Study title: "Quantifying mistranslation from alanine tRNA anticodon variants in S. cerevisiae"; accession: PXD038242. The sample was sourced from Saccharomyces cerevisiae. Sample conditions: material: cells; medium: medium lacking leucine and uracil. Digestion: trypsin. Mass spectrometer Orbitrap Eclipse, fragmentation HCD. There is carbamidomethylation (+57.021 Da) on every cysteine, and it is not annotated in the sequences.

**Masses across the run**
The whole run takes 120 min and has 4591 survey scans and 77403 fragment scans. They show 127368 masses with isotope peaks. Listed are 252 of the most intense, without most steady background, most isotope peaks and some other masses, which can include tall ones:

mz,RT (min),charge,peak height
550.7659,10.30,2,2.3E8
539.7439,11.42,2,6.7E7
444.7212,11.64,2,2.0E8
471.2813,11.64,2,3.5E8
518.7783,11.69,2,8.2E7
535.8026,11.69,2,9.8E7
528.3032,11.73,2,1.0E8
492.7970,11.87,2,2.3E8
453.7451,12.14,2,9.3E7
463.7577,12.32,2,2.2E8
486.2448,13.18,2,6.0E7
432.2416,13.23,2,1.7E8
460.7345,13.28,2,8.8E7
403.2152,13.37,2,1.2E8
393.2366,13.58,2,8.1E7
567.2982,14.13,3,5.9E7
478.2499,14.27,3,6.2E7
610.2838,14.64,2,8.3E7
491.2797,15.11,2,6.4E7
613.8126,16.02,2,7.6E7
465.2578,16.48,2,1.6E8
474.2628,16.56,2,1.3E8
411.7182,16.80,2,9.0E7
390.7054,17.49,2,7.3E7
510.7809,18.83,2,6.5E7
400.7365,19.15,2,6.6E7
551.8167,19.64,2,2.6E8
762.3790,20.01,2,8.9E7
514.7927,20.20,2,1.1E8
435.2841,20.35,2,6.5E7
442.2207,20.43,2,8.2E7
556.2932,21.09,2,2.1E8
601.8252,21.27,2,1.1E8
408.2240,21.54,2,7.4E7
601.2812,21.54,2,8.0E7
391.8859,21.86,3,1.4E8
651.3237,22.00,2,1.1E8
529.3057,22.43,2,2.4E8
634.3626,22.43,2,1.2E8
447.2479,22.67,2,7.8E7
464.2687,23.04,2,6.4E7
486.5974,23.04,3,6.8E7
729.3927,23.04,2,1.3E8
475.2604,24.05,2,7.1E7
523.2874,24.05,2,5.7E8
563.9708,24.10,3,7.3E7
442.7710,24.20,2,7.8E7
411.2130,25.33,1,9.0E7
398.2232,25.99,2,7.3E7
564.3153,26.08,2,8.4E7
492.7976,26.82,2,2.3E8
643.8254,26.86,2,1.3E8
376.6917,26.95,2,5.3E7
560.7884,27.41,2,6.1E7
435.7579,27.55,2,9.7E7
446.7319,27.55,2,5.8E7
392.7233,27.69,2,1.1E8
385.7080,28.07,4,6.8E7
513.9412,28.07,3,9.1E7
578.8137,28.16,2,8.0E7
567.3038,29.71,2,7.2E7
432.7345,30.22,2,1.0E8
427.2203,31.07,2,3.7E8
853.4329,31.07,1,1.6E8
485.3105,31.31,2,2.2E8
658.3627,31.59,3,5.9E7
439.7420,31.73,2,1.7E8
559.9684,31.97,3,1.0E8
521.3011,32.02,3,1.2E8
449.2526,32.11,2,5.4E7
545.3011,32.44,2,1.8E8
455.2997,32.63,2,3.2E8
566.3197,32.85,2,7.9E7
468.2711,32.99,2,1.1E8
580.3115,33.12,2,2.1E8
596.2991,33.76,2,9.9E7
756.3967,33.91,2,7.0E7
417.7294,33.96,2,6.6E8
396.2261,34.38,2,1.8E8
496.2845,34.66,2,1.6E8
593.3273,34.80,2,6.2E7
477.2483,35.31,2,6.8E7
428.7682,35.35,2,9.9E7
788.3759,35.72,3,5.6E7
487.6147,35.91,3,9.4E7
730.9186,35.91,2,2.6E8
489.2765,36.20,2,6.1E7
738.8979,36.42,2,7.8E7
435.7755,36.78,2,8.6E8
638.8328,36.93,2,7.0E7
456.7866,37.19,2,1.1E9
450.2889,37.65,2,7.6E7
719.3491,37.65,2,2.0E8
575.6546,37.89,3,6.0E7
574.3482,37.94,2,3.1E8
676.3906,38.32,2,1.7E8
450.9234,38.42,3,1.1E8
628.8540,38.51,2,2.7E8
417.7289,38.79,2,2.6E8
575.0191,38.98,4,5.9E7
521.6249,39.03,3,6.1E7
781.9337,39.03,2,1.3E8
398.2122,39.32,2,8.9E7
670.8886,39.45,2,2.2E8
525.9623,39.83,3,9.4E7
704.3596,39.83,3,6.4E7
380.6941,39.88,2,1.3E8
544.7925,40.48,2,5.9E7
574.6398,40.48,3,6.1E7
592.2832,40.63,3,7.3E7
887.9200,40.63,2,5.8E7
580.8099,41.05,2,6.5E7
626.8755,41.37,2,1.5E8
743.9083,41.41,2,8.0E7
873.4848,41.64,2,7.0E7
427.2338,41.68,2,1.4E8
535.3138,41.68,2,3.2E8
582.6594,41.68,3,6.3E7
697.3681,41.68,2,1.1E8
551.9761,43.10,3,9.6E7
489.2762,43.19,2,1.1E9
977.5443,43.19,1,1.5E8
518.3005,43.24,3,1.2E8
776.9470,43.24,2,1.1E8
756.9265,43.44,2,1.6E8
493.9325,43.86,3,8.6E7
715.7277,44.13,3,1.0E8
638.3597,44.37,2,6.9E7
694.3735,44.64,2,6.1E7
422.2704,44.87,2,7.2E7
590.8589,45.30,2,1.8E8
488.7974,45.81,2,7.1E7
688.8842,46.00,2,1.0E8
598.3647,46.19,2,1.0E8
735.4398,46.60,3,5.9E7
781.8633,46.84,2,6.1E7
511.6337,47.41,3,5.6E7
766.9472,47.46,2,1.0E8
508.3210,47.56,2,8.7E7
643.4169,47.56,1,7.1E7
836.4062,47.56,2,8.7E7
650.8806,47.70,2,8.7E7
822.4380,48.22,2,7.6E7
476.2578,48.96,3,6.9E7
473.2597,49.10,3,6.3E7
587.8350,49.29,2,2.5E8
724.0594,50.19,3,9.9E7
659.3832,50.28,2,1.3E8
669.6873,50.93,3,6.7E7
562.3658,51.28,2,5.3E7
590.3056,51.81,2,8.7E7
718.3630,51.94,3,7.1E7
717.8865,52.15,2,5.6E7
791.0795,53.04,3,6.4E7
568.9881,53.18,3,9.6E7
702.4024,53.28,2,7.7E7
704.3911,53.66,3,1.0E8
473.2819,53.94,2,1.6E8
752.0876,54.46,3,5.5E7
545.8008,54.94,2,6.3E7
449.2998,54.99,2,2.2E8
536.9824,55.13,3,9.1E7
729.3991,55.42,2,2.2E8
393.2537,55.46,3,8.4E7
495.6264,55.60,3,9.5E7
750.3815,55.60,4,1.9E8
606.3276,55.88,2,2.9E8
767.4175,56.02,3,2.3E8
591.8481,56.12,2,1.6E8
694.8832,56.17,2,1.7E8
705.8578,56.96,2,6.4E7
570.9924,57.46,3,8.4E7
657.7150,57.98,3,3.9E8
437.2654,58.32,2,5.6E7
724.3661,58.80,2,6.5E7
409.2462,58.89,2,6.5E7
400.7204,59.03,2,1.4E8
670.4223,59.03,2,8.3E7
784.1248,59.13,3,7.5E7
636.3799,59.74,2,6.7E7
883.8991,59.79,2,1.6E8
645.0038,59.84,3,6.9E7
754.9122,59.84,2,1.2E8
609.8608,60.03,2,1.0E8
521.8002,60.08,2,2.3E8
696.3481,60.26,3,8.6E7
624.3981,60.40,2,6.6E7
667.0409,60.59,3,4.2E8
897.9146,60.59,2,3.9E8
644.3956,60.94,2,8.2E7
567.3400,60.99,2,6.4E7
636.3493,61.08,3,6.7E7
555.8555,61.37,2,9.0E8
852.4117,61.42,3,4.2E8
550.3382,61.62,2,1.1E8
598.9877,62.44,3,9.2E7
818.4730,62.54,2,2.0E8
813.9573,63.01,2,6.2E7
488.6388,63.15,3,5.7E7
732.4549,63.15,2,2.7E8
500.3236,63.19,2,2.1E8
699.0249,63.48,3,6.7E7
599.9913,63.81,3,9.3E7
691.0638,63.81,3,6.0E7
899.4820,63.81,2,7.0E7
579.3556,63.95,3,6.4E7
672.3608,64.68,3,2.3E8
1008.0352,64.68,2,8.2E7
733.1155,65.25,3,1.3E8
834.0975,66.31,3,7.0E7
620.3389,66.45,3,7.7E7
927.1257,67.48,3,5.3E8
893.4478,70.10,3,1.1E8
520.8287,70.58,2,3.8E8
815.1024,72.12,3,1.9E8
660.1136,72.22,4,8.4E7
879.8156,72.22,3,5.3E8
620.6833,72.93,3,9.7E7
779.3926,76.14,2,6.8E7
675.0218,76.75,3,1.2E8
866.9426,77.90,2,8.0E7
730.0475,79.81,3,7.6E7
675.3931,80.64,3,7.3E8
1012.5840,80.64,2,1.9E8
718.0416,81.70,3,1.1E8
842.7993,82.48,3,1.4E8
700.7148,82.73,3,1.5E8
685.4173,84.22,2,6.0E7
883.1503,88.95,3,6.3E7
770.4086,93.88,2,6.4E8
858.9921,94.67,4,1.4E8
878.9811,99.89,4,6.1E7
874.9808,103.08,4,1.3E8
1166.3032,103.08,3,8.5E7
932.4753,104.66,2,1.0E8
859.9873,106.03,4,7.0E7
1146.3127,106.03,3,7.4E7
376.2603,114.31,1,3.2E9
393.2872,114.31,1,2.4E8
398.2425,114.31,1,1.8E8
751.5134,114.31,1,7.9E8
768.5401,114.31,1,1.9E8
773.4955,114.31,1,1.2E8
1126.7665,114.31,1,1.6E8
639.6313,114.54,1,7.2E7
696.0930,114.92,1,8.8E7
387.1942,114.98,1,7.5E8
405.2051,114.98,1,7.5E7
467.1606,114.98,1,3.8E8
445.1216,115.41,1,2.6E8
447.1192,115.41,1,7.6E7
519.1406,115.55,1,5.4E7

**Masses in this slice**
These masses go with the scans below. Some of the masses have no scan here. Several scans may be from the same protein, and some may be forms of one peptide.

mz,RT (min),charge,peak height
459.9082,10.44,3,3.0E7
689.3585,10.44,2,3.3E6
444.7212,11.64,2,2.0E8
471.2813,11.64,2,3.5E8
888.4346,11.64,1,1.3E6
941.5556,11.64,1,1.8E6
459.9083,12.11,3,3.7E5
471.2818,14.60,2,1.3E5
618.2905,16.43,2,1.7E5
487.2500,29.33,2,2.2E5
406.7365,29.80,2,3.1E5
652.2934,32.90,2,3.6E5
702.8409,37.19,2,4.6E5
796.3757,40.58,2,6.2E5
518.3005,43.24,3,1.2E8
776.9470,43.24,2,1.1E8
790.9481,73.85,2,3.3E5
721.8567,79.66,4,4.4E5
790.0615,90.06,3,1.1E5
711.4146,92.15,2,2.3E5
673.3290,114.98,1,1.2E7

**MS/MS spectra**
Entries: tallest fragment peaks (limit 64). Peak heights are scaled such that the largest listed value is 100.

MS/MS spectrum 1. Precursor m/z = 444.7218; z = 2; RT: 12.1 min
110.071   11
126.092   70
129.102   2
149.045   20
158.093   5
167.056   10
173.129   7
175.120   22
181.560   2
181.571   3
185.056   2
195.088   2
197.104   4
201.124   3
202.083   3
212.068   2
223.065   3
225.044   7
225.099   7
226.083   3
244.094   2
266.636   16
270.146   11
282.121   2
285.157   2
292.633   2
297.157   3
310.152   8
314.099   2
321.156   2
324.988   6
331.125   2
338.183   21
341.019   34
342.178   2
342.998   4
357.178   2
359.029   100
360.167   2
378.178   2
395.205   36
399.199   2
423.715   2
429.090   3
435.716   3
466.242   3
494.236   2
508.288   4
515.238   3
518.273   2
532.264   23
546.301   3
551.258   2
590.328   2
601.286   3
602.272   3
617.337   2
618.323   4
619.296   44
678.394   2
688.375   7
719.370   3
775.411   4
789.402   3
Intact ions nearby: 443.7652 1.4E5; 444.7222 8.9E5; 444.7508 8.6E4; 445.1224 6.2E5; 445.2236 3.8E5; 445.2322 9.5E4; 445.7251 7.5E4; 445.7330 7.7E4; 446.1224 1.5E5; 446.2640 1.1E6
Assignments: 175.120 y1 +R; 338.183 y2 +Y; 395.205 y3 +G; 532.264 y4 +H; 266.636 y4(2+); 619.296 y5 +S; 310.152 y5(2+); 789.402 y6 +K[Acetyl]; 270.146 b2 +[Acetyl]-GK[Acetyl]; 357.178 b3 +S; 494.236 b4 +H; 551.258 b5 +G; 158.093 y1-NH3; 321.156 y2-NH3; 378.178 y3-NH3; 515.238 y4-NH3; 601.286 y5-H2O; 602.272 y5-NH3; 466.242 a4; 435.716 p-H2O(2+); 282.121 SHG internal; 110.071 immonium H; 126.092 immonium K(ac)-NH3
Sequences that fit: {"[Acetyl]-GK[Acetyl]SHGYR": 0.99}
Source protein: Large ribosomal subunit protein eL21A (RPL21A, Q02753) (or a close relative)

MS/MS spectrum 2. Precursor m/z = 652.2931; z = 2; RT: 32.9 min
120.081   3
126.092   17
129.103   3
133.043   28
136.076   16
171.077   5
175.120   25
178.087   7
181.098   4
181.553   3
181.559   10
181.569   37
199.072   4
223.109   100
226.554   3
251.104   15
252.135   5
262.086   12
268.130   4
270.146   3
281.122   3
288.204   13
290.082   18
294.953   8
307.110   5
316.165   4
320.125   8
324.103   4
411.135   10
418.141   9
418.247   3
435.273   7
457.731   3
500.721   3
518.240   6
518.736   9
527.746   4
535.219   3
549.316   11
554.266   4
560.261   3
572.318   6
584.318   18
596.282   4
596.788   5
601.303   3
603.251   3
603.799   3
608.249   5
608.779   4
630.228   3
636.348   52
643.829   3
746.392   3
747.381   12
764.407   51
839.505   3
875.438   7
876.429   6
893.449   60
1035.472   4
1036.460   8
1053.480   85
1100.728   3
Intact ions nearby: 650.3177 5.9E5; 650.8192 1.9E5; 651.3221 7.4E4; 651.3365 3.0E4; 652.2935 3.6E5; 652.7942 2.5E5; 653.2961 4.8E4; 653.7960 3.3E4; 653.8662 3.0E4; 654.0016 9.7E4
Assignments: 175.120 y1 +R; 288.204 y2 +I; 435.273 y3 +F; 549.316 y4 +N; 636.348 y5 +S; 764.407 y6 +Q; 893.449 y7 +E; 1053.480 y8 +C; 608.779 y9(2+) +Y; 251.104 b2 +SY; 411.135 b3 +C; 418.247 y3-NH3; 746.392 y6-H2O; 747.381 y6-NH3; 875.438 y7-H2O; 876.429 y7-NH3; 1035.472 y8-H2O; 1036.460 y8-NH3; 518.240 y8-H2O(2+); 518.736 y8-NH3(2+); 223.109 a2; 262.086 CE-CO internal; 290.082 CE internal; 324.103 YC internal; 418.141 CEQ internal; 120.081 immonium F; 133.043 immonium C(cam); 136.076 immonium Y
Sequences that fit: {"SYCEQSNFIR": 0.99}
Source protein: Vacuolar import and degradation protein 22 (VID22, Q05934)

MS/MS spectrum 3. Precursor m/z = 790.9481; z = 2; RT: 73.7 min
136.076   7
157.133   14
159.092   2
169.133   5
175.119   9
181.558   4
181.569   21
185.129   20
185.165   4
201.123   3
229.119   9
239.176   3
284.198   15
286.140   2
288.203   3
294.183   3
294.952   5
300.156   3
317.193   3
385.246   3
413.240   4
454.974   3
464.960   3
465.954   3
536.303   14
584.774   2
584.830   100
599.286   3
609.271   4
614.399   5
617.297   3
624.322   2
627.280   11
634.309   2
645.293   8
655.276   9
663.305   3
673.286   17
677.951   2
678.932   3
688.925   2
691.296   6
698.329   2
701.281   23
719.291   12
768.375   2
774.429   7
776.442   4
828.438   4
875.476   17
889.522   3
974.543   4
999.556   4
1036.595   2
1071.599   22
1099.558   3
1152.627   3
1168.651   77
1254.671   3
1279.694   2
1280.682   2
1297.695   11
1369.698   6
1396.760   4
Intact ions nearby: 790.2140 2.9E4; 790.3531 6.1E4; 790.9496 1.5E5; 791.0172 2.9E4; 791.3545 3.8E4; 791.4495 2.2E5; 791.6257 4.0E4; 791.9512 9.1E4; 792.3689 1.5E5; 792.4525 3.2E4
Assignments: 175.119 y1 +R; 288.203 y2 +L; 614.399 y6; 774.429 y7 +C; 875.476 y8 +T; 974.543 y9 +V; 1071.599 y10 +P; 536.303 y10(2+); 1168.651 y11 +P; 584.830 y11(2+); 1297.695 y12 +E; 1396.760 y13 +V; 185.129 b2 +AI; 284.198 b3 +V; 413.240 b4 +E; 1279.694 y12-H2O; 157.133 a2; 385.246 a4; 201.123 VT internal; 229.119 VE internal; 294.183 PPV internal
Sequences that fit: {"AIVEPPVTCAAALLR": 0.99}
Source protein: Acyl-coenzyme A diphosphatase SCS3 (SCS3, P53012)

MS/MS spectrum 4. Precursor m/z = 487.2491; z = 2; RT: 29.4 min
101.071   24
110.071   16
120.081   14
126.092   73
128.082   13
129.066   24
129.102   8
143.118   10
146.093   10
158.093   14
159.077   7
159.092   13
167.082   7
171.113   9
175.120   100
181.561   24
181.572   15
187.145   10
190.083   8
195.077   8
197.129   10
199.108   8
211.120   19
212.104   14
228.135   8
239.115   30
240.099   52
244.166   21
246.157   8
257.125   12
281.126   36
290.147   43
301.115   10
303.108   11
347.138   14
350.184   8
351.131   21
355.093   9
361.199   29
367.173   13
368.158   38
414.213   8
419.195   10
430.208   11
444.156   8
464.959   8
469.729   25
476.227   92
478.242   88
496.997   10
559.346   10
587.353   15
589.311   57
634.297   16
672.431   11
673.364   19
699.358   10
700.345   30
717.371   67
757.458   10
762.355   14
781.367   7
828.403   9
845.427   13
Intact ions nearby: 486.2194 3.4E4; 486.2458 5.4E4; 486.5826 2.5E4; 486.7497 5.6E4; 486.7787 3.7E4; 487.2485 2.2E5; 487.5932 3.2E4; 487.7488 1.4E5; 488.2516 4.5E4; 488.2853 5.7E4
Assignments: 175.120 y1 +R; 290.147 y2 +D; 476.227 y3 +W; 589.311 y4 +L; 717.371 y5 +Q; 845.427 y6 +Q; 257.125 b2 +QQ; 158.093 y1-NH3; 699.358 y5-H2O; 700.345 y5-NH3; 350.184 y5-H2O(2+); 828.403 y6-NH3; 414.213 y6-H2O(2+); 239.115 b2-H2O; 240.099 b2-NH3; 367.173 b3-H2O; 368.158 b3-NH3; 781.367 b6-H2O; 101.071 a1; 478.242 p-H2O(2+); 159.092 immonium W
Sequences that fit: {"QQQLWDR": 0.99}
Source protein: Acyl-coenzyme A diphosphatase SCS3 (SCS3, P53012)

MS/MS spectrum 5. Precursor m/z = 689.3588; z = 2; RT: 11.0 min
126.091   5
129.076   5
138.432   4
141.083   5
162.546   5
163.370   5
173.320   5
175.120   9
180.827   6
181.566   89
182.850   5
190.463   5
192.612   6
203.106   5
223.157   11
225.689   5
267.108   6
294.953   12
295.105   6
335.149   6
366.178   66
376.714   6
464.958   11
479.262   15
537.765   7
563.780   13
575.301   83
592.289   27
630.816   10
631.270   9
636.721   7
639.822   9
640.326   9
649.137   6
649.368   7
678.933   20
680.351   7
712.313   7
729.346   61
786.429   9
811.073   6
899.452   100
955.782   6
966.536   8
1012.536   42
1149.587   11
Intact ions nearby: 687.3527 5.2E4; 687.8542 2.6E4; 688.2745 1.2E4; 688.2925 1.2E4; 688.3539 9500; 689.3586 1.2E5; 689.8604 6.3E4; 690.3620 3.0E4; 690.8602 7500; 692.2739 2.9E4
Assignments: 175.120 y1 +R; 335.149 y2 +C; 592.289 y4 +SK[Acetyl]; 729.346 y5 +H; 899.452 y6 +K[Acetyl]; 1012.536 y7 +I; 1149.587 y8 +H; 575.301 y8(2+); 639.822 y9(2+) +E; 366.178 b3 +VEH; 479.262 b4 +I; 649.368 b5 +K[Acetyl]; 786.429 b6 +H; 630.816 y9-H2O(2+); 680.351 p-H2O(2+); 267.108 EH internal; 126.091 immonium K(ac)-NH3; 640.326 y9(2+) M+1
Sequences that fit: {"VEHIK[Acetyl]HSK[Acetyl]CR": 0.90}
Source protein: Large ribosomal subunit protein eL21A (RPL21A, Q02753) (or a close relative)

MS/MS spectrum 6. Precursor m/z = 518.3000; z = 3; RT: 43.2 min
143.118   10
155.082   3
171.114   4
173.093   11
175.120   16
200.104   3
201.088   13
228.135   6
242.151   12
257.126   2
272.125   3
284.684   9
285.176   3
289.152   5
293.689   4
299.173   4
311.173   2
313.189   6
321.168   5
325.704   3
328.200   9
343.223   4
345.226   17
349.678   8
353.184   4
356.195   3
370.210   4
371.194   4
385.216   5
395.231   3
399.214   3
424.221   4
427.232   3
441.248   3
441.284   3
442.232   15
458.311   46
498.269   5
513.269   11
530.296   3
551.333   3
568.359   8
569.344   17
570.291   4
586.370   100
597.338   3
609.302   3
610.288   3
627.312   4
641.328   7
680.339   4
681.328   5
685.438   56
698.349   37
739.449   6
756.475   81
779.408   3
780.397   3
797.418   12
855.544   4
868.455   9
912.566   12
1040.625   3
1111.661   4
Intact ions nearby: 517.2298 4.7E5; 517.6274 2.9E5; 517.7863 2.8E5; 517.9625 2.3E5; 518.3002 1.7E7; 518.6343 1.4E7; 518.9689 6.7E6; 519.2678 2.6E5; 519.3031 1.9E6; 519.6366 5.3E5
Assignments: 175.120 y1 +R; 345.226 y2 +K[Acetyl]; 458.311 y3 +L; 586.370 y4 +Q; 293.689 y4(2+); 685.438 y5 +V; 343.223 y5(2+); 756.475 y6 +A; 855.544 y7 +V; 912.566 y8 +G; 1040.625 y9 +Q; 1111.661 y10 +A; 201.088 b2 +AE; 272.125 b3 +A; 442.232 b4 +K[Acetyl]; 513.269 b5 +A; 641.328 b6 +Q; 321.168 b6(2+); 698.349 b7 +G; 349.678 b7(2+); 797.418 b8 +V; 399.214 b8(2+); 868.455 b9 +A; 328.200 y2-NH3; 441.284 y3-NH3; 568.359 y4-H2O; 569.344 y4-NH3; 285.176 y4-NH3(2+); 739.449 y6-NH3; 424.221 b4-H2O; 680.339 b7-H2O; 681.328 b7-NH3; 779.408 b8-H2O; 780.397 b8-NH3; 173.093 a2; 171.114 VA internal; 200.104 AQ internal; 228.135 VQ internal; 242.151 AK[Acetyl] internal; 257.126 AQG internal; 299.173 AVQ internal; 313.189 AK[Acetyl]A internal; 353.184 EAK[Acetyl]-H2O internal; 356.195 AQGV internal; 370.210 K[Acetyl]AQ internal; 371.194 EAK[Acetyl] internal; 427.232 K[Acetyl]AQG internal; 441.248 AK[Acetyl]AQ internal; 143.118 immonium K(ac)
Sequences that fit: {"AEAK[Acetyl]AQGVAVQLK[Acetyl]R": 0.90}
Source protein: Large ribosomal subunit protein eL21A (RPL21A, Q02753) (or a close relative)

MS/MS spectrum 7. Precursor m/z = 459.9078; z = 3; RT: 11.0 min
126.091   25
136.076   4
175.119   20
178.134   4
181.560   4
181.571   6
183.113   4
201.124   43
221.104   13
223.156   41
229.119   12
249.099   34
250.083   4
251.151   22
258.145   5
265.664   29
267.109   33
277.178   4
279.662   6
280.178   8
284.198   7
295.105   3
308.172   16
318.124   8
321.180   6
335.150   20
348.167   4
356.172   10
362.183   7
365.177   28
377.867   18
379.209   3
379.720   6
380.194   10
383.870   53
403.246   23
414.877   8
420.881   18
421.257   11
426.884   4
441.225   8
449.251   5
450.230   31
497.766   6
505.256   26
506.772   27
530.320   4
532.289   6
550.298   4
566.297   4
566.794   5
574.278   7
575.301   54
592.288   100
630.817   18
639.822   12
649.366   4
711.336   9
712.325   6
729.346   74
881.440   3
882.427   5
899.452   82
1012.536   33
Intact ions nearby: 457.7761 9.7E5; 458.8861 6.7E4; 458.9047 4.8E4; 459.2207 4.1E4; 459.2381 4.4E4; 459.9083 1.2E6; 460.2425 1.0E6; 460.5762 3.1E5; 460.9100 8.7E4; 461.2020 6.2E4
The same neutral mass as scan 5, in a different charge state and at about the same time. Recurring here: that scan's y1, y2, y4, y5, y6, y7, y8(2+) and y9(2+).
Assignments: 175.119 y1 +R; 335.150 y2 +C; 505.256 y3 +K[Acetyl]; 592.288 y4 +S; 729.346 y5 +H; 365.177 y5(2+); 899.452 y6 +K[Acetyl]; 450.230 y6(2+); 1012.536 y7 +I; 506.772 y7(2+); 575.301 y8(2+) +H; 383.870 y8(3+); 639.822 y9(2+) +E; 426.884 y9(3+); 229.119 b2 +VE; 649.366 b5 +HIK[Acetyl]; 318.124 y2-NH3; 574.278 y4-H2O; 711.336 y5-H2O; 712.325 y5-NH3; 356.172 y5-H2O(2+); 881.440 y6-H2O; 882.427 y6-NH3; 441.225 y6-H2O(2+); 497.766 y7-H2O(2+); 566.297 y8-H2O(2+); 566.794 y8-NH3(2+); 630.817 y9-H2O(2+); 348.167 b3-H2O; 201.124 a2; 223.156 HI-CO internal; 249.099 EH-H2O internal; 251.151 HI internal; 258.145 SK[Acetyl] internal; 267.109 EH internal; 280.178 K[Acetyl]H-CO internal; 284.198 IK[Acetyl] internal; 308.172 K[Acetyl]H internal; 362.183 EHI-H2O internal; 380.194 EHI internal; 421.257 HIK[Acetyl] internal; 550.298 EHIK[Acetyl] internal; 126.091 immonium K(ac)-NH3
Sequences that fit: {"VEHIK[Acetyl]HSK[Acetyl]CR": 0.90}
Source protein: Large ribosomal subunit protein eL21A (RPL21A, Q02753) (or a close relative)

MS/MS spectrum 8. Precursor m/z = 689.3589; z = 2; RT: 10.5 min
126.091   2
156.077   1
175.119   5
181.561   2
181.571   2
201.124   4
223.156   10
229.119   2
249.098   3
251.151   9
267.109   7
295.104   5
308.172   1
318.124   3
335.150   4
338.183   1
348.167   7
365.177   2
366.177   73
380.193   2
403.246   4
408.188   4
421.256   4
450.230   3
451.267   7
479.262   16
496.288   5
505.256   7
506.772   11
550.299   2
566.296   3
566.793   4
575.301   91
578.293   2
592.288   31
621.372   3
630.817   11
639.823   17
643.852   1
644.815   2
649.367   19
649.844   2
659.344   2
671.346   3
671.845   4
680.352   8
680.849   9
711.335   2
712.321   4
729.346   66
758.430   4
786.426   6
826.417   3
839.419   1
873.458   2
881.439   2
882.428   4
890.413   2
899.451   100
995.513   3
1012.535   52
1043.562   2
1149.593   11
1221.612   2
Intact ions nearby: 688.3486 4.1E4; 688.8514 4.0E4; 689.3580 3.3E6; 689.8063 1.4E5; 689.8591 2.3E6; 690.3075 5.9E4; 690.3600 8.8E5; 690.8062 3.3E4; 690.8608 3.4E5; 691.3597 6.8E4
Same precursor as scan 5. Shared peaks include scan 5's y2, y4, y5, y6, y7, y8, y8(2+) and y9(2+).
Assignments: 175.119 y1 +R; 335.150 y2 +C; 505.256 y3 +K[Acetyl]; 592.288 y4 +S; 729.346 y5 +H; 365.177 y5(2+); 899.451 y6 +K[Acetyl]; 450.230 y6(2+); 1012.535 y7 +I; 506.772 y7(2+); 1149.593 y8 +H; 575.301 y8(2+); 639.823 y9(2+) +E; 229.119 b2 +VE; 366.177 b3 +H; 479.262 b4 +I; 649.367 b5 +K[Acetyl]; 786.426 b6 +H; 873.458 b7 +S; 1043.562 b8 +K[Acetyl]; 318.124 y2-NH3; 711.335 y5-H2O; 712.321 y5-NH3; 881.439 y6-H2O; 882.428 y6-NH3; 995.513 y7-NH3; 566.296 y8-H2O(2+); 566.793 y8-NH3(2+); 630.817 y9-H2O(2+); 348.167 b3-H2O; 201.124 a2; 338.183 a3; 451.267 a4; 621.372 a5; 758.430 a6; 680.352 p-H2O(2+); 680.849 p-NH3(2+); 223.156 HI-CO internal; 249.098 EH-H2O internal; 251.151 HI internal; 267.109 EH internal; 308.172 K[Acetyl]H internal; 380.193 EHI internal; 421.256 HIK[Acetyl] internal; 550.299 EHIK[Acetyl] internal; 126.091 immonium K(ac)-NH3
Sequences that fit: {"VEHIK[Acetyl]HSK[Acetyl]CR": 0.90}
Source protein: Large ribosomal subunit protein eL21A (RPL21A, Q02753) (or a close relative)

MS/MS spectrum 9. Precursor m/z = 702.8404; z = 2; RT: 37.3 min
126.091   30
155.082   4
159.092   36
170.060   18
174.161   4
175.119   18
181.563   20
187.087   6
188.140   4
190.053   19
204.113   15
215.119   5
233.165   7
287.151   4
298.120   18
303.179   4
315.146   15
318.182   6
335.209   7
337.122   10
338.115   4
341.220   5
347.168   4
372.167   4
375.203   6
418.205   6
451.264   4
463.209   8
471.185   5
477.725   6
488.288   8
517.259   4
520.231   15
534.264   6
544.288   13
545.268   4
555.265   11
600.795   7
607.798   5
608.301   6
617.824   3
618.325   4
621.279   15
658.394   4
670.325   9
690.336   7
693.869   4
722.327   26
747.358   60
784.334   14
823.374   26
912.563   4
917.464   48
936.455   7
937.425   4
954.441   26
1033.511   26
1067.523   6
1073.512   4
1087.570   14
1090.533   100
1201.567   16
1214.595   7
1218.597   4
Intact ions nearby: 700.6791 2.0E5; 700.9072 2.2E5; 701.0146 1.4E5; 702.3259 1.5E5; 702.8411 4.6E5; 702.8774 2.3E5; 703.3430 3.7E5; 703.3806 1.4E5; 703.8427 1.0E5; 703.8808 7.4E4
Assignments: 175.119 y1 +R; 463.209 y3 +QC; 621.279 y5 +SA; 722.327 y6 +T; 823.374 y7 +T; 936.455 y8 +L; 1033.511 y9 +P; 517.259 y9(2+); 1090.533 y10 +G; 1218.597 y11 +Q; 315.146 b2 +WQ; 372.167 b3 +G; 1073.512 y10-NH3; 1201.567 y11-NH3; 600.795 y11-H2O(2+); 298.120 b2-NH3; 287.151 a2; 155.082 GP internal; 159.092 immonium W
Sequences that fit: {"WQGPLTTSAQCR": 0.99}
Source protein: Acyl-coenzyme A diphosphatase SCS3 (SCS3, P53012)

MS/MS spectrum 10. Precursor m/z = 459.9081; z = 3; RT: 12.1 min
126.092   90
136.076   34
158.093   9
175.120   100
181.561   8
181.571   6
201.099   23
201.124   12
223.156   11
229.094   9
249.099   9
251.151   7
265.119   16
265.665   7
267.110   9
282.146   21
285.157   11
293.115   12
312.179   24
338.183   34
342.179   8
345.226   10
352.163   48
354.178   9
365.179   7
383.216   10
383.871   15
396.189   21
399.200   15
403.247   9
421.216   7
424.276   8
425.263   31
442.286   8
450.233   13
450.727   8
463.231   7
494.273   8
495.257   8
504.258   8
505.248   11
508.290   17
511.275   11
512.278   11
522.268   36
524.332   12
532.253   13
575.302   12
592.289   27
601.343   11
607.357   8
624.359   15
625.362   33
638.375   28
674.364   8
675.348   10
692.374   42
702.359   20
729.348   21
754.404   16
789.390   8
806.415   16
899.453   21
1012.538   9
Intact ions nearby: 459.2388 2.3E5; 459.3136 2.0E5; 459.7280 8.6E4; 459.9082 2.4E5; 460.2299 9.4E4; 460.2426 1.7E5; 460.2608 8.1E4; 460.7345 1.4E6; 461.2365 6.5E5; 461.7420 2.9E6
Same neutral mass as scan 5, at another charge. Shared peaks include that scan's y1, y4, y5, y6, y7 and y8(2+).
Assignments: 175.120 y1 +R; 592.289 y4 +SK[Acetyl]C; 729.348 y5 +H; 365.179 y5(2+); 899.453 y6 +K[Acetyl]; 450.233 y6(2+); 1012.538 y7 +I; 575.302 y8(2+) +H; 383.871 y8(3+); 158.093 y1-NH3; 201.124 a2; 338.183 a3; 508.290 IK[Acetyl]HS internal; 126.092 immonium K(ac)-NH3
Sequences that fit: {"VEHIK[Acetyl]HSK[Acetyl]CR": 0.90}
Source protein: Large ribosomal subunit protein eL21A (RPL21A, Q02753) (or a close relative)

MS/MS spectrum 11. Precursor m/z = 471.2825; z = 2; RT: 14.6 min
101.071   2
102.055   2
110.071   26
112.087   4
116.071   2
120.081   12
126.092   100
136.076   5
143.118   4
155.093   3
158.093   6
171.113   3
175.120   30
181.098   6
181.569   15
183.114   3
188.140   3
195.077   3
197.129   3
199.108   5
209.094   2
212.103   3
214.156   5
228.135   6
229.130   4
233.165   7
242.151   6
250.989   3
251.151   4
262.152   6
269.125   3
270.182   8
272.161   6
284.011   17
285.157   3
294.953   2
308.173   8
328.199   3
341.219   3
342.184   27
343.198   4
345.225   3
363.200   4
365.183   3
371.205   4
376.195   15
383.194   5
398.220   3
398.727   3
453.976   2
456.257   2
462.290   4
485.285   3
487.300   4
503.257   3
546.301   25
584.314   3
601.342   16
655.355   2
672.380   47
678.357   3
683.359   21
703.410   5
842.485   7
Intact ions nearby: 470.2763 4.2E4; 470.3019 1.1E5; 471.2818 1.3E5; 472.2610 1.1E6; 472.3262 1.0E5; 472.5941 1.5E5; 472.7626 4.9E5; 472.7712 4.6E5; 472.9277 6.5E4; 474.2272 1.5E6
Assignments: 175.120 y1 +R; 345.225 y2 +K[Acetyl]; 487.300 y4 +AA; 601.342 y5 +N; 672.380 y6 +A; 842.485 y7 +K[Acetyl]; 270.182 b2 +VK[Acetyl]; 341.219 b3 +A; 228.135 b4(2+) +N; 158.093 y1-NH3; 328.199 y2-NH3; 584.314 y5-NH3; 655.355 y6-NH3; 112.087 immonium R-NH3; 126.092 immonium K(ac)-NH3; 143.118 immonium K(ac)
Sequences that fit: {"VK[Acetyl]ANAAK[Acetyl]R": 0.90}
Source protein: Large ribosomal subunit protein eL21A (RPL21A, Q02753) (or a close relative)

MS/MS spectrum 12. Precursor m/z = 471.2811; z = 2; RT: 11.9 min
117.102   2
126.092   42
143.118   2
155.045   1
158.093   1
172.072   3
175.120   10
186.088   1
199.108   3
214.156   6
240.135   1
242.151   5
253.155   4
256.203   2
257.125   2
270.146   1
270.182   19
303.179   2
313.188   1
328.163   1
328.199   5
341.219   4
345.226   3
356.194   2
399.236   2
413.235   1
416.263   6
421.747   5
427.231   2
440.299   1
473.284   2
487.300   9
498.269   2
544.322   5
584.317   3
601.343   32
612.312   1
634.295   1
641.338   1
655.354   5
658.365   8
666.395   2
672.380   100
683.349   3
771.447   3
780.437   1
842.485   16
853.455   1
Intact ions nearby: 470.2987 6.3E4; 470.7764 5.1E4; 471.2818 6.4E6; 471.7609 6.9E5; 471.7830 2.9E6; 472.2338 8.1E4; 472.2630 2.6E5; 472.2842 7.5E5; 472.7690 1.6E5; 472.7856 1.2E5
The same precursor as scan 11, but 3 min earlier. Shared peaks include scan 11's b2, b3, y1, y2, y4, y5, y6 and y7.
Assignments: 175.120 y1 +R; 345.226 y2 +K[Acetyl]; 416.263 y3 +A; 487.300 y4 +A; 601.343 y5 +N; 672.380 y6 +A; 842.485 y7 +K[Acetyl]; 421.747 y7(2+); 270.182 b2 +VK[Acetyl]; 341.219 b3 +A; 158.093 y1-NH3; 328.199 y2-NH3; 399.236 y3-NH3; 584.317 y5-NH3; 655.354 y6-NH3; 413.235 y7-NH3(2+); 253.155 b2-NH3; 186.088 AN internal; 214.156 K[Acetyl]A-CO internal; 242.151 K[Acetyl]A internal; 257.125 ANA internal; 313.188 AAK[Acetyl] internal; 328.163 ANAA internal; 356.194 K[Acetyl]AN internal; 427.231 K[Acetyl]ANA internal; 126.092 immonium K(ac)-NH3; 143.118 immonium K(ac)
Sequences that fit: {"VK[Acetyl]ANAAK[Acetyl]R": 0.90}
Source protein: Large ribosomal subunit protein eL21A (RPL21A, Q02753) (or a close relative)

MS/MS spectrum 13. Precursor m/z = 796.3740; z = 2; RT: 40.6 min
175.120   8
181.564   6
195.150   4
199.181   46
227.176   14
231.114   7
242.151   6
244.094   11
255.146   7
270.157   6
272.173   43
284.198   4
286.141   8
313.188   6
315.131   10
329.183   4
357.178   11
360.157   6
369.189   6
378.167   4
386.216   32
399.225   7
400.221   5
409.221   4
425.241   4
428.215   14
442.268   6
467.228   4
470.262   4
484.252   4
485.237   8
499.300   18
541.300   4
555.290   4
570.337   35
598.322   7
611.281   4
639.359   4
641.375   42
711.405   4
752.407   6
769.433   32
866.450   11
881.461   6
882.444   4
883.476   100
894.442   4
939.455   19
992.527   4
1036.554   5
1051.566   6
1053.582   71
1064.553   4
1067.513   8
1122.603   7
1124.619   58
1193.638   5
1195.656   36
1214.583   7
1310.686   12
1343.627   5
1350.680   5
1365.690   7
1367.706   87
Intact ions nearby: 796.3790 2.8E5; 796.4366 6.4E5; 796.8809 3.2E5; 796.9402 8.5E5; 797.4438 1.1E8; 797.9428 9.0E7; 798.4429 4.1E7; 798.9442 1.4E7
Assignments: 175.120 y1 +R; 409.221 y3 +YA; 611.281 y5 +SD; 939.455 y8 +GTK[Acetyl]; 1067.513 y9 +Q; 1214.583 y10 +F; 1343.627 y11 +E; 378.167 b3 +FTE; 231.114 b2-H2O; 360.157 b3-H2O
Sequences that fit: {"FTEFQGTK[Acetyl]SDYAR": 0.90}
Source protein: GPI mannosyltransferase 2 subunit PGA1 (PGA1, P53896)

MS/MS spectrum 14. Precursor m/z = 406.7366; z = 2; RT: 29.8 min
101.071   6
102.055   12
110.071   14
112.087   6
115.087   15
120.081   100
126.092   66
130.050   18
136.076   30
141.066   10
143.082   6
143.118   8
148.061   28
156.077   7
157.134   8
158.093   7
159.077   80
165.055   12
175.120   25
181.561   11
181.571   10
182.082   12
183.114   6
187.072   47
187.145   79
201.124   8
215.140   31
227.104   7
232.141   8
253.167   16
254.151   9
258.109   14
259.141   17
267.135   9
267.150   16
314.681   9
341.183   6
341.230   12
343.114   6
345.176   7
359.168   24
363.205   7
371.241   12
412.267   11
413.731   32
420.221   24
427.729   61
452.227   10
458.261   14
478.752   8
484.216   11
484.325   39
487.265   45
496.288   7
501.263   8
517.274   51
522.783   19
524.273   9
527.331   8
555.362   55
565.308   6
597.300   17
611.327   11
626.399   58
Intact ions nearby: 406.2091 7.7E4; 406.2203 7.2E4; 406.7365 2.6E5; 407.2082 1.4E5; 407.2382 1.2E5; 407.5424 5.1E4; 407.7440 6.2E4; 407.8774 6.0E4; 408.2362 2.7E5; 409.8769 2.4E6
Assignments: 215.140 y2 +PV; 371.241 y3 +R; 484.325 y4 +L; 555.362 y5 +A; 626.399 y6 +A; 187.072 b2 +DA; 258.109 b3 +A; 159.077 a2; 341.230 ALR internal; 412.267 AALR internal; 112.087 immonium R-NH3
Sequences that fit: {"DAAALRPV": 0.99}
Source protein: Acyl-coenzyme A diphosphatase SCS3 (SCS3, P53012)

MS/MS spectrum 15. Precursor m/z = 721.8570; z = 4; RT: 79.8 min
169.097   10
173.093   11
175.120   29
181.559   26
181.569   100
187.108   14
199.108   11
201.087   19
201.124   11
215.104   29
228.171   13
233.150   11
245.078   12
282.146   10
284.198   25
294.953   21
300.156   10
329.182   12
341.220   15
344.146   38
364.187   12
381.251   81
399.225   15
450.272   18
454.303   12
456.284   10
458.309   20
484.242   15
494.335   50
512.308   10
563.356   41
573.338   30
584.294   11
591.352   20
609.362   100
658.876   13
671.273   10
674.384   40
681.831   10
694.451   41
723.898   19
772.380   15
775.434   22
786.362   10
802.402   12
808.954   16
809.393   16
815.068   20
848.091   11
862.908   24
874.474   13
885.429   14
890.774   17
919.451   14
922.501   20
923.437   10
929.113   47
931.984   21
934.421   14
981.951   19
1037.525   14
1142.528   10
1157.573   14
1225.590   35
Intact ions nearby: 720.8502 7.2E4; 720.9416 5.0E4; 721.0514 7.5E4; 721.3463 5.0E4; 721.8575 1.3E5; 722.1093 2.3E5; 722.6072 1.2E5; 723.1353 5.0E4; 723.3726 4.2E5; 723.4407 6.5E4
Assignments: -
Sequences that fit: unassigned

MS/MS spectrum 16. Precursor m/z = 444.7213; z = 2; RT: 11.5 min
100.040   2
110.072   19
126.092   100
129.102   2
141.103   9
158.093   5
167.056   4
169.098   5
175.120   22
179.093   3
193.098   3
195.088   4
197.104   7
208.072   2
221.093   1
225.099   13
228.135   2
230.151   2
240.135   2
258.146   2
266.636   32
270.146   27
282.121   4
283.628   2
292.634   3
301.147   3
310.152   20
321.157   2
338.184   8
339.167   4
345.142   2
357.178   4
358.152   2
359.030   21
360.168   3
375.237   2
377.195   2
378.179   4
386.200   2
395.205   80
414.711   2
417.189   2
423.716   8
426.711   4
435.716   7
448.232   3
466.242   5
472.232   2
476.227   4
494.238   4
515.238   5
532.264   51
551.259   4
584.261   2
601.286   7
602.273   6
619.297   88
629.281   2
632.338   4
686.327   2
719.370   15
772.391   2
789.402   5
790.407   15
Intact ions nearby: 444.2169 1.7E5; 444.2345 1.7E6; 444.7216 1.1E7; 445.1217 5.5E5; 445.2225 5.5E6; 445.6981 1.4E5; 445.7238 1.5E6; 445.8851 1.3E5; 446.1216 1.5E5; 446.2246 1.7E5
Same precursor as scan 1. Shared peaks include scan 1's y1, y2, y3, y4, y4(2+), y5, y5(2+) and y6.
Assignments: 175.120 y1 +R; 338.184 y2 +Y; 395.205 y3 +G; 532.264 y4 +H; 266.636 y4(2+); 619.297 y5 +S; 310.152 y5(2+); 789.402 y6 +K[Acetyl]; 100.040 b1 +[Acetyl]-G; 270.146 b2 +K[Acetyl]; 357.178 b3 +S; 494.238 b4 +H; 551.259 b5 +G; 158.093 y1-NH3; 321.157 y2-NH3; 377.195 y3-H2O; 378.179 y3-NH3; 515.238 y4-NH3; 601.286 y5-H2O; 602.273 y5-NH3; 301.147 y5-H2O(2+); 386.200 y6-H2O(2+); 339.167 b3-H2O; 476.227 b4-H2O; 466.242 a4; 435.716 p-H2O(2+); 193.098 GY-CO internal; 195.088 HG internal; 197.104 SH-CO internal; 221.093 GY internal; 225.099 SH internal; 230.151 K[Acetyl]S-CO internal; 240.135 K[Acetyl]S-H2O internal; 258.146 K[Acetyl]S internal; 282.121 SHG internal; 358.152 HGY internal; 110.072 immonium H; 126.092 immonium K(ac)-NH3
Sequences that fit: {"[Acetyl]-GK[Acetyl]SHGYR": 0.99}
Source protein: Large ribosomal subunit protein eL21A (RPL21A, Q02753) (or a close relative)

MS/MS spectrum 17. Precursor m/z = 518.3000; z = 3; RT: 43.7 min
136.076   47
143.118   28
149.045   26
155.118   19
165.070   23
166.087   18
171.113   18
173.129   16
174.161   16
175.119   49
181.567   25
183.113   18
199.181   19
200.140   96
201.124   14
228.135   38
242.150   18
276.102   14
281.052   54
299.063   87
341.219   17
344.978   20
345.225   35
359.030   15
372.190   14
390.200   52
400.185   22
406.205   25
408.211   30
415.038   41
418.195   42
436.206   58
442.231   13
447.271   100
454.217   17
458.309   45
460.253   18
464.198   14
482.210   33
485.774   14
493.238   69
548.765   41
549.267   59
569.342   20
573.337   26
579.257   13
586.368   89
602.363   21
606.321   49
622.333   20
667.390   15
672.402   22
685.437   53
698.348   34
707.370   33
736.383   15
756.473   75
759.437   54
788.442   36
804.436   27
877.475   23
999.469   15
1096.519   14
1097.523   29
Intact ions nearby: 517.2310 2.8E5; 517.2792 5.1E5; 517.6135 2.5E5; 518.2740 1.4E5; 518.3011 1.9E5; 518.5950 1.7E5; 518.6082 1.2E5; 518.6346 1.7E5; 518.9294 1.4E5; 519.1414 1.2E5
Same precursor as scan 6. The peaks in common include scan 6's b4, b7, y1, y2, y3, y4, y5 and y6.
Assignments: 175.119 y1 +R; 345.225 y2 +K[Acetyl]; 458.309 y3 +L; 586.368 y4 +Q; 685.437 y5 +V; 756.473 y6 +A; 442.231 b4; 698.348 b7 +AQG; 569.342 y4-NH3; 228.135 GVA internal; 341.219 VQL internal; 143.118 immonium K(ac)
Sequences that fit: {"AEAK[Acetyl]AQGVAVQLK[Acetyl]R": 0.90}
Source protein: Large ribosomal subunit protein eL21A (RPL21A, Q02753) (or a close relative)

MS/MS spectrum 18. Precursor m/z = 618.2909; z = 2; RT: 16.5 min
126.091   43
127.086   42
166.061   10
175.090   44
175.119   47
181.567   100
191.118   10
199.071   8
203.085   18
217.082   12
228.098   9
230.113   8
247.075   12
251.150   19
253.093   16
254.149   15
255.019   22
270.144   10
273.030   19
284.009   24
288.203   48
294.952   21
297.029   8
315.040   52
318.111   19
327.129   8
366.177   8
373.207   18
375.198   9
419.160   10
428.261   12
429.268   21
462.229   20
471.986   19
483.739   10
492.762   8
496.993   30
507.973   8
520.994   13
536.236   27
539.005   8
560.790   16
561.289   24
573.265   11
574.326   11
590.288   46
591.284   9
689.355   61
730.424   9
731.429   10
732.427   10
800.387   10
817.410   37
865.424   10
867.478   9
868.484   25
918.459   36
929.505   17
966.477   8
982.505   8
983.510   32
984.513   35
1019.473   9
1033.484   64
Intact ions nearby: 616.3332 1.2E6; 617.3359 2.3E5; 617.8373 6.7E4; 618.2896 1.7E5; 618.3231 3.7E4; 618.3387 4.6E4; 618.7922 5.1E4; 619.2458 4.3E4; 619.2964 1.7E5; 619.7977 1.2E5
Assignments: 175.119 y1 +R; 375.198 y3 +AE; 462.229 y4 +S; 590.288 y5 +Q; 689.355 y6 +V; 817.410 y7 +Q; 918.459 y8 +T; 1033.484 y9 +D; 203.085 b2 +AM; 318.111 b3 +D; 419.160 b4 +T; 573.265 y5-NH3; 800.387 y7-NH3; 175.090 a2
Sequences that fit: {"AMDTQVQSAER": 0.99}
Source protein: Vacuolar import and degradation protein 22 (VID22, Q05934)

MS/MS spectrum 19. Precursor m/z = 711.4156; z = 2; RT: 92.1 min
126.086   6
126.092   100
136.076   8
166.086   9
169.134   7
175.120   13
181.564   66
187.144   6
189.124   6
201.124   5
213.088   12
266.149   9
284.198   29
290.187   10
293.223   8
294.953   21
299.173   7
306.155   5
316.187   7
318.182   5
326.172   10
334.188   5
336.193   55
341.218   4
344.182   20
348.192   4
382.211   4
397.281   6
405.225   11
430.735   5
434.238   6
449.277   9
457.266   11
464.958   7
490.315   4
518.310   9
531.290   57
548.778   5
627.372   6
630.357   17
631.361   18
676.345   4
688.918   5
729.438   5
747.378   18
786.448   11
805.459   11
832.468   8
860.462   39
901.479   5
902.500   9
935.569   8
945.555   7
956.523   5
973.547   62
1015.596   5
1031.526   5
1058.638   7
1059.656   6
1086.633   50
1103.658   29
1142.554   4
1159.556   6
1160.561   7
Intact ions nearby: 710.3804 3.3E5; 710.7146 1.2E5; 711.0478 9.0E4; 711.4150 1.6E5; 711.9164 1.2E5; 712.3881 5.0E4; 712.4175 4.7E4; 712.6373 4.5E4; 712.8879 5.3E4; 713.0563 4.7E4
Assignments: 166.086 y1 +F; 336.193 y2 +K[Acetyl]; 449.277 y3 +L; 627.372 y10(2+); 306.155 b3 +APH; 405.225 b4 +V; 518.310 b5 +L; 747.378 b7 +ND; 860.462 b8 +L; 430.735 b8(2+); 973.547 b9 +L; 1086.633 b10 +L; 318.182 y2-H2O; 956.523 b9-NH3; 490.315 a5; 832.468 a8; 945.555 a9; 1058.638 a10; 334.188 PHV internal; 397.281 LLK[Acetyl] internal; 676.345 PHVLND internal; 126.092 immonium K(ac)-NH3
Sequences that fit: {"APHVLNDLLLK[Acetyl]F": 0.99}
Source protein: GPI mannosyltransferase 2 subunit PGA1 (PGA1, P53896)

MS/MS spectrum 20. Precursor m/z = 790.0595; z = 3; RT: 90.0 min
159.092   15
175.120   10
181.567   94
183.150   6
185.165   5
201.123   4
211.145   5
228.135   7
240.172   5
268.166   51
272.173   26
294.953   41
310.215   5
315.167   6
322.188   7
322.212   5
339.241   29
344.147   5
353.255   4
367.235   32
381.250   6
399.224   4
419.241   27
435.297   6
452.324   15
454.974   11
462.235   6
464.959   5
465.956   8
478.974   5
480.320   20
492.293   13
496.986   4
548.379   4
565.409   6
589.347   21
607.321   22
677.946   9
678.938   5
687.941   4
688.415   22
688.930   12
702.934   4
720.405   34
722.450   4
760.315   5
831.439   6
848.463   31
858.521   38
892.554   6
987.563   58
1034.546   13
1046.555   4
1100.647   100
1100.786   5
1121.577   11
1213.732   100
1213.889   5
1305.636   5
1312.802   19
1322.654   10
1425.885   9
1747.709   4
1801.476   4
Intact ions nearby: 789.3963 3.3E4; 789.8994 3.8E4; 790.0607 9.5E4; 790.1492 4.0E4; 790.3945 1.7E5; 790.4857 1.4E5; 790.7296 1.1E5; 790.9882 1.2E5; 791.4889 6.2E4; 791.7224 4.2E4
Assignments: 175.120 y1 +R; 322.188 y2 +F; 492.293 y3 +K[Acetyl]; 607.321 y4 +D; 720.405 y5 +L; 848.463 y6 +Q; 1034.546 y7 +W; 1121.577 y8 +S; 1322.654 y10 +SN; 228.135 b2 +IN; 315.167 b3 +S; 462.235 b4 +F; 831.439 y6-NH3; 1305.636 y10-NH3; 159.092 immonium W
Sequences that fit: {"INSFLDDLQSNSWQLDK[Acetyl]FR": 0.99}
Source protein: Vacuolar import and degradation protein 22 (VID22, Q05934)

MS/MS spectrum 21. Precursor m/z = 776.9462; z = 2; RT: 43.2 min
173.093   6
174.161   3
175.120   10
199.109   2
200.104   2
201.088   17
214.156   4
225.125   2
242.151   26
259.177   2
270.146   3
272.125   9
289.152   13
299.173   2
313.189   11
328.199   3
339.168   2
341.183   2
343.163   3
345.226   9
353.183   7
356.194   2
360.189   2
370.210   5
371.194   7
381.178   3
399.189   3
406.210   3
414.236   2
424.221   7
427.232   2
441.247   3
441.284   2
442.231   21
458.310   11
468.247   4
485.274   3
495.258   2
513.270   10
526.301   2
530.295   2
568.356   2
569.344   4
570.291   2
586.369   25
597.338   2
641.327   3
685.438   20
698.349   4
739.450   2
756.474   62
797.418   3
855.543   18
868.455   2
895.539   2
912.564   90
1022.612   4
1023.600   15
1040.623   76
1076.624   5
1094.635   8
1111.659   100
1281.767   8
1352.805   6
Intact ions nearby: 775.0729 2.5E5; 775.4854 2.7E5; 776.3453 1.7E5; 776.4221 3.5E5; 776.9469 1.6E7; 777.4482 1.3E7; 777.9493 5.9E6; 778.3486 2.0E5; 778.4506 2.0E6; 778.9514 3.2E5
Same neutral mass as scan 6, in a different charge state and at about the same time. Shared peaks include that scan's y3, y4, y5, y6, y7, y8, y9 and y10.
Assignments: 175.120 y1 +R; 345.226 y2 +K[Acetyl]; 458.310 y3 +L; 586.369 y4 +Q; 685.438 y5 +V; 756.474 y6 +A; 855.543 y7 +V; 912.564 y8 +G; 1040.623 y9 +Q; 1111.659 y10 +A; 1281.767 y11 +K[Acetyl]; 1352.805 y12 +A; 201.088 b2 +AE; 272.125 b3 +A; 442.231 b4 +K[Acetyl]; 513.270 b5 +A; 641.327 b6 +Q; 698.349 b7 +G; 797.418 b8 +V; 868.455 b9 +A; 328.199 y2-NH3; 441.284 y3-NH3; 568.356 y4-H2O; 569.344 y4-NH3; 739.450 y6-NH3; 895.539 y8-NH3; 1023.600 y9-NH3; 1094.635 y10-NH3; 424.221 b4-H2O; 495.258 b5-H2O; 173.093 a2; 414.236 a4; 485.274 a5; 200.104 AQ internal; 214.156 AK[Acetyl]-CO internal; 242.151 AK[Acetyl] internal; 299.173 AVQ internal; 313.189 AK[Acetyl]A internal; 353.183 EAK[Acetyl]-H2O internal; 356.194 AQGV internal; 370.210 K[Acetyl]AQ internal; 371.194 EAK[Acetyl] internal; 427.232 K[Acetyl]AQG internal; 441.247 AK[Acetyl]AQ internal
Sequences that fit: {"AEAK[Acetyl]AQGVAVQLK[Acetyl]R": 0.90}
Source protein: Large ribosomal subunit protein eL21A (RPL21A, Q02753) (or a close relative)

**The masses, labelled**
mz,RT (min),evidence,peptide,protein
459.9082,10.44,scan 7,VEHIK[Acetyl]HSK[Acetyl]CR,RPL21A (or a close relative)
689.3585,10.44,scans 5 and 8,VEHIK[Acetyl]HSK[Acetyl]CR,RPL21A (or a close relative)
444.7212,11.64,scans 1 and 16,[Acetyl]-GK[Acetyl]SHGYR,RPL21A (or a close relative)
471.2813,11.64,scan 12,VK[Acetyl]ANAAK[Acetyl]R,RPL21A (or a close relative)
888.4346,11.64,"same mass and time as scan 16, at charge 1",[Acetyl]-GK[Acetyl]SHGYR,RPL21A (or a close relative)
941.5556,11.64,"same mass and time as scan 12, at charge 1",VK[Acetyl]ANAAK[Acetyl]R,RPL21A (or a close relative)
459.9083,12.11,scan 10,VEHIK[Acetyl]HSK[Acetyl]CR,RPL21A (or a close relative)
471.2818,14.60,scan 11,VK[Acetyl]ANAAK[Acetyl]R,RPL21A (or a close relative)
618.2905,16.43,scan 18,AMDTQVQSAER,VID22
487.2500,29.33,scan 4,QQQLWDR,SCS3
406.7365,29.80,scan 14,DAAALRPV,SCS3
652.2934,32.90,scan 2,SYCEQSNFIR,VID22
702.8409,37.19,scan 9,WQGPLTTSAQCR,SCS3
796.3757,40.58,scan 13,FTEFQGTK[Acetyl]SDYAR,PGA1
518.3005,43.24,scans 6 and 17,AEAK[Acetyl]AQGVAVQLK[Acetyl]R,RPL21A (or a close relative)
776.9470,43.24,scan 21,AEAK[Acetyl]AQGVAVQLK[Acetyl]R,RPL21A (or a close relative)
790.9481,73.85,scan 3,AIVEPPVTCAAALLR,SCS3
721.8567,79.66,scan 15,unlabelled,-
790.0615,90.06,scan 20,INSFLDDLQSNSWQLDK[Acetyl]FR,VID22
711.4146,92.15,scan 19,APHVLNDLLLK[Acetyl]F,PGA1
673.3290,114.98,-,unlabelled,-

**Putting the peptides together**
- Scans 1, 5, 6, 7, 8, 10, 11, 12, 16, 17 and 21: 4 peptides of Large ribosomal subunit protein eL21A (RPL21A, Q02753). These scans cover residues 2-8, 93-102 and 109-130 of its 160 residues. Each could also come from a close relative.
- Scans 2, 18 and 20: 3 peptides of Vacuolar import and degradation protein 22 (VID22, Q05934). These scans cover residues 3-13, 441-459 and 772-781 of its 901 residues.
- Scans 3, 4, 9 and 14: 4 peptides of Acyl-coenzyme A diphosphatase SCS3 (SCS3, P53012). These scans cover residues 164-170, 209-220, 301-315 and 373-380 of its 380 residues.
- Scans 13 and 19: 2 peptides of GPI mannosyltransferase 2 subunit PGA1 (PGA1, P53896). These scans cover residues 120-132 and 187-198 of its 198 residues.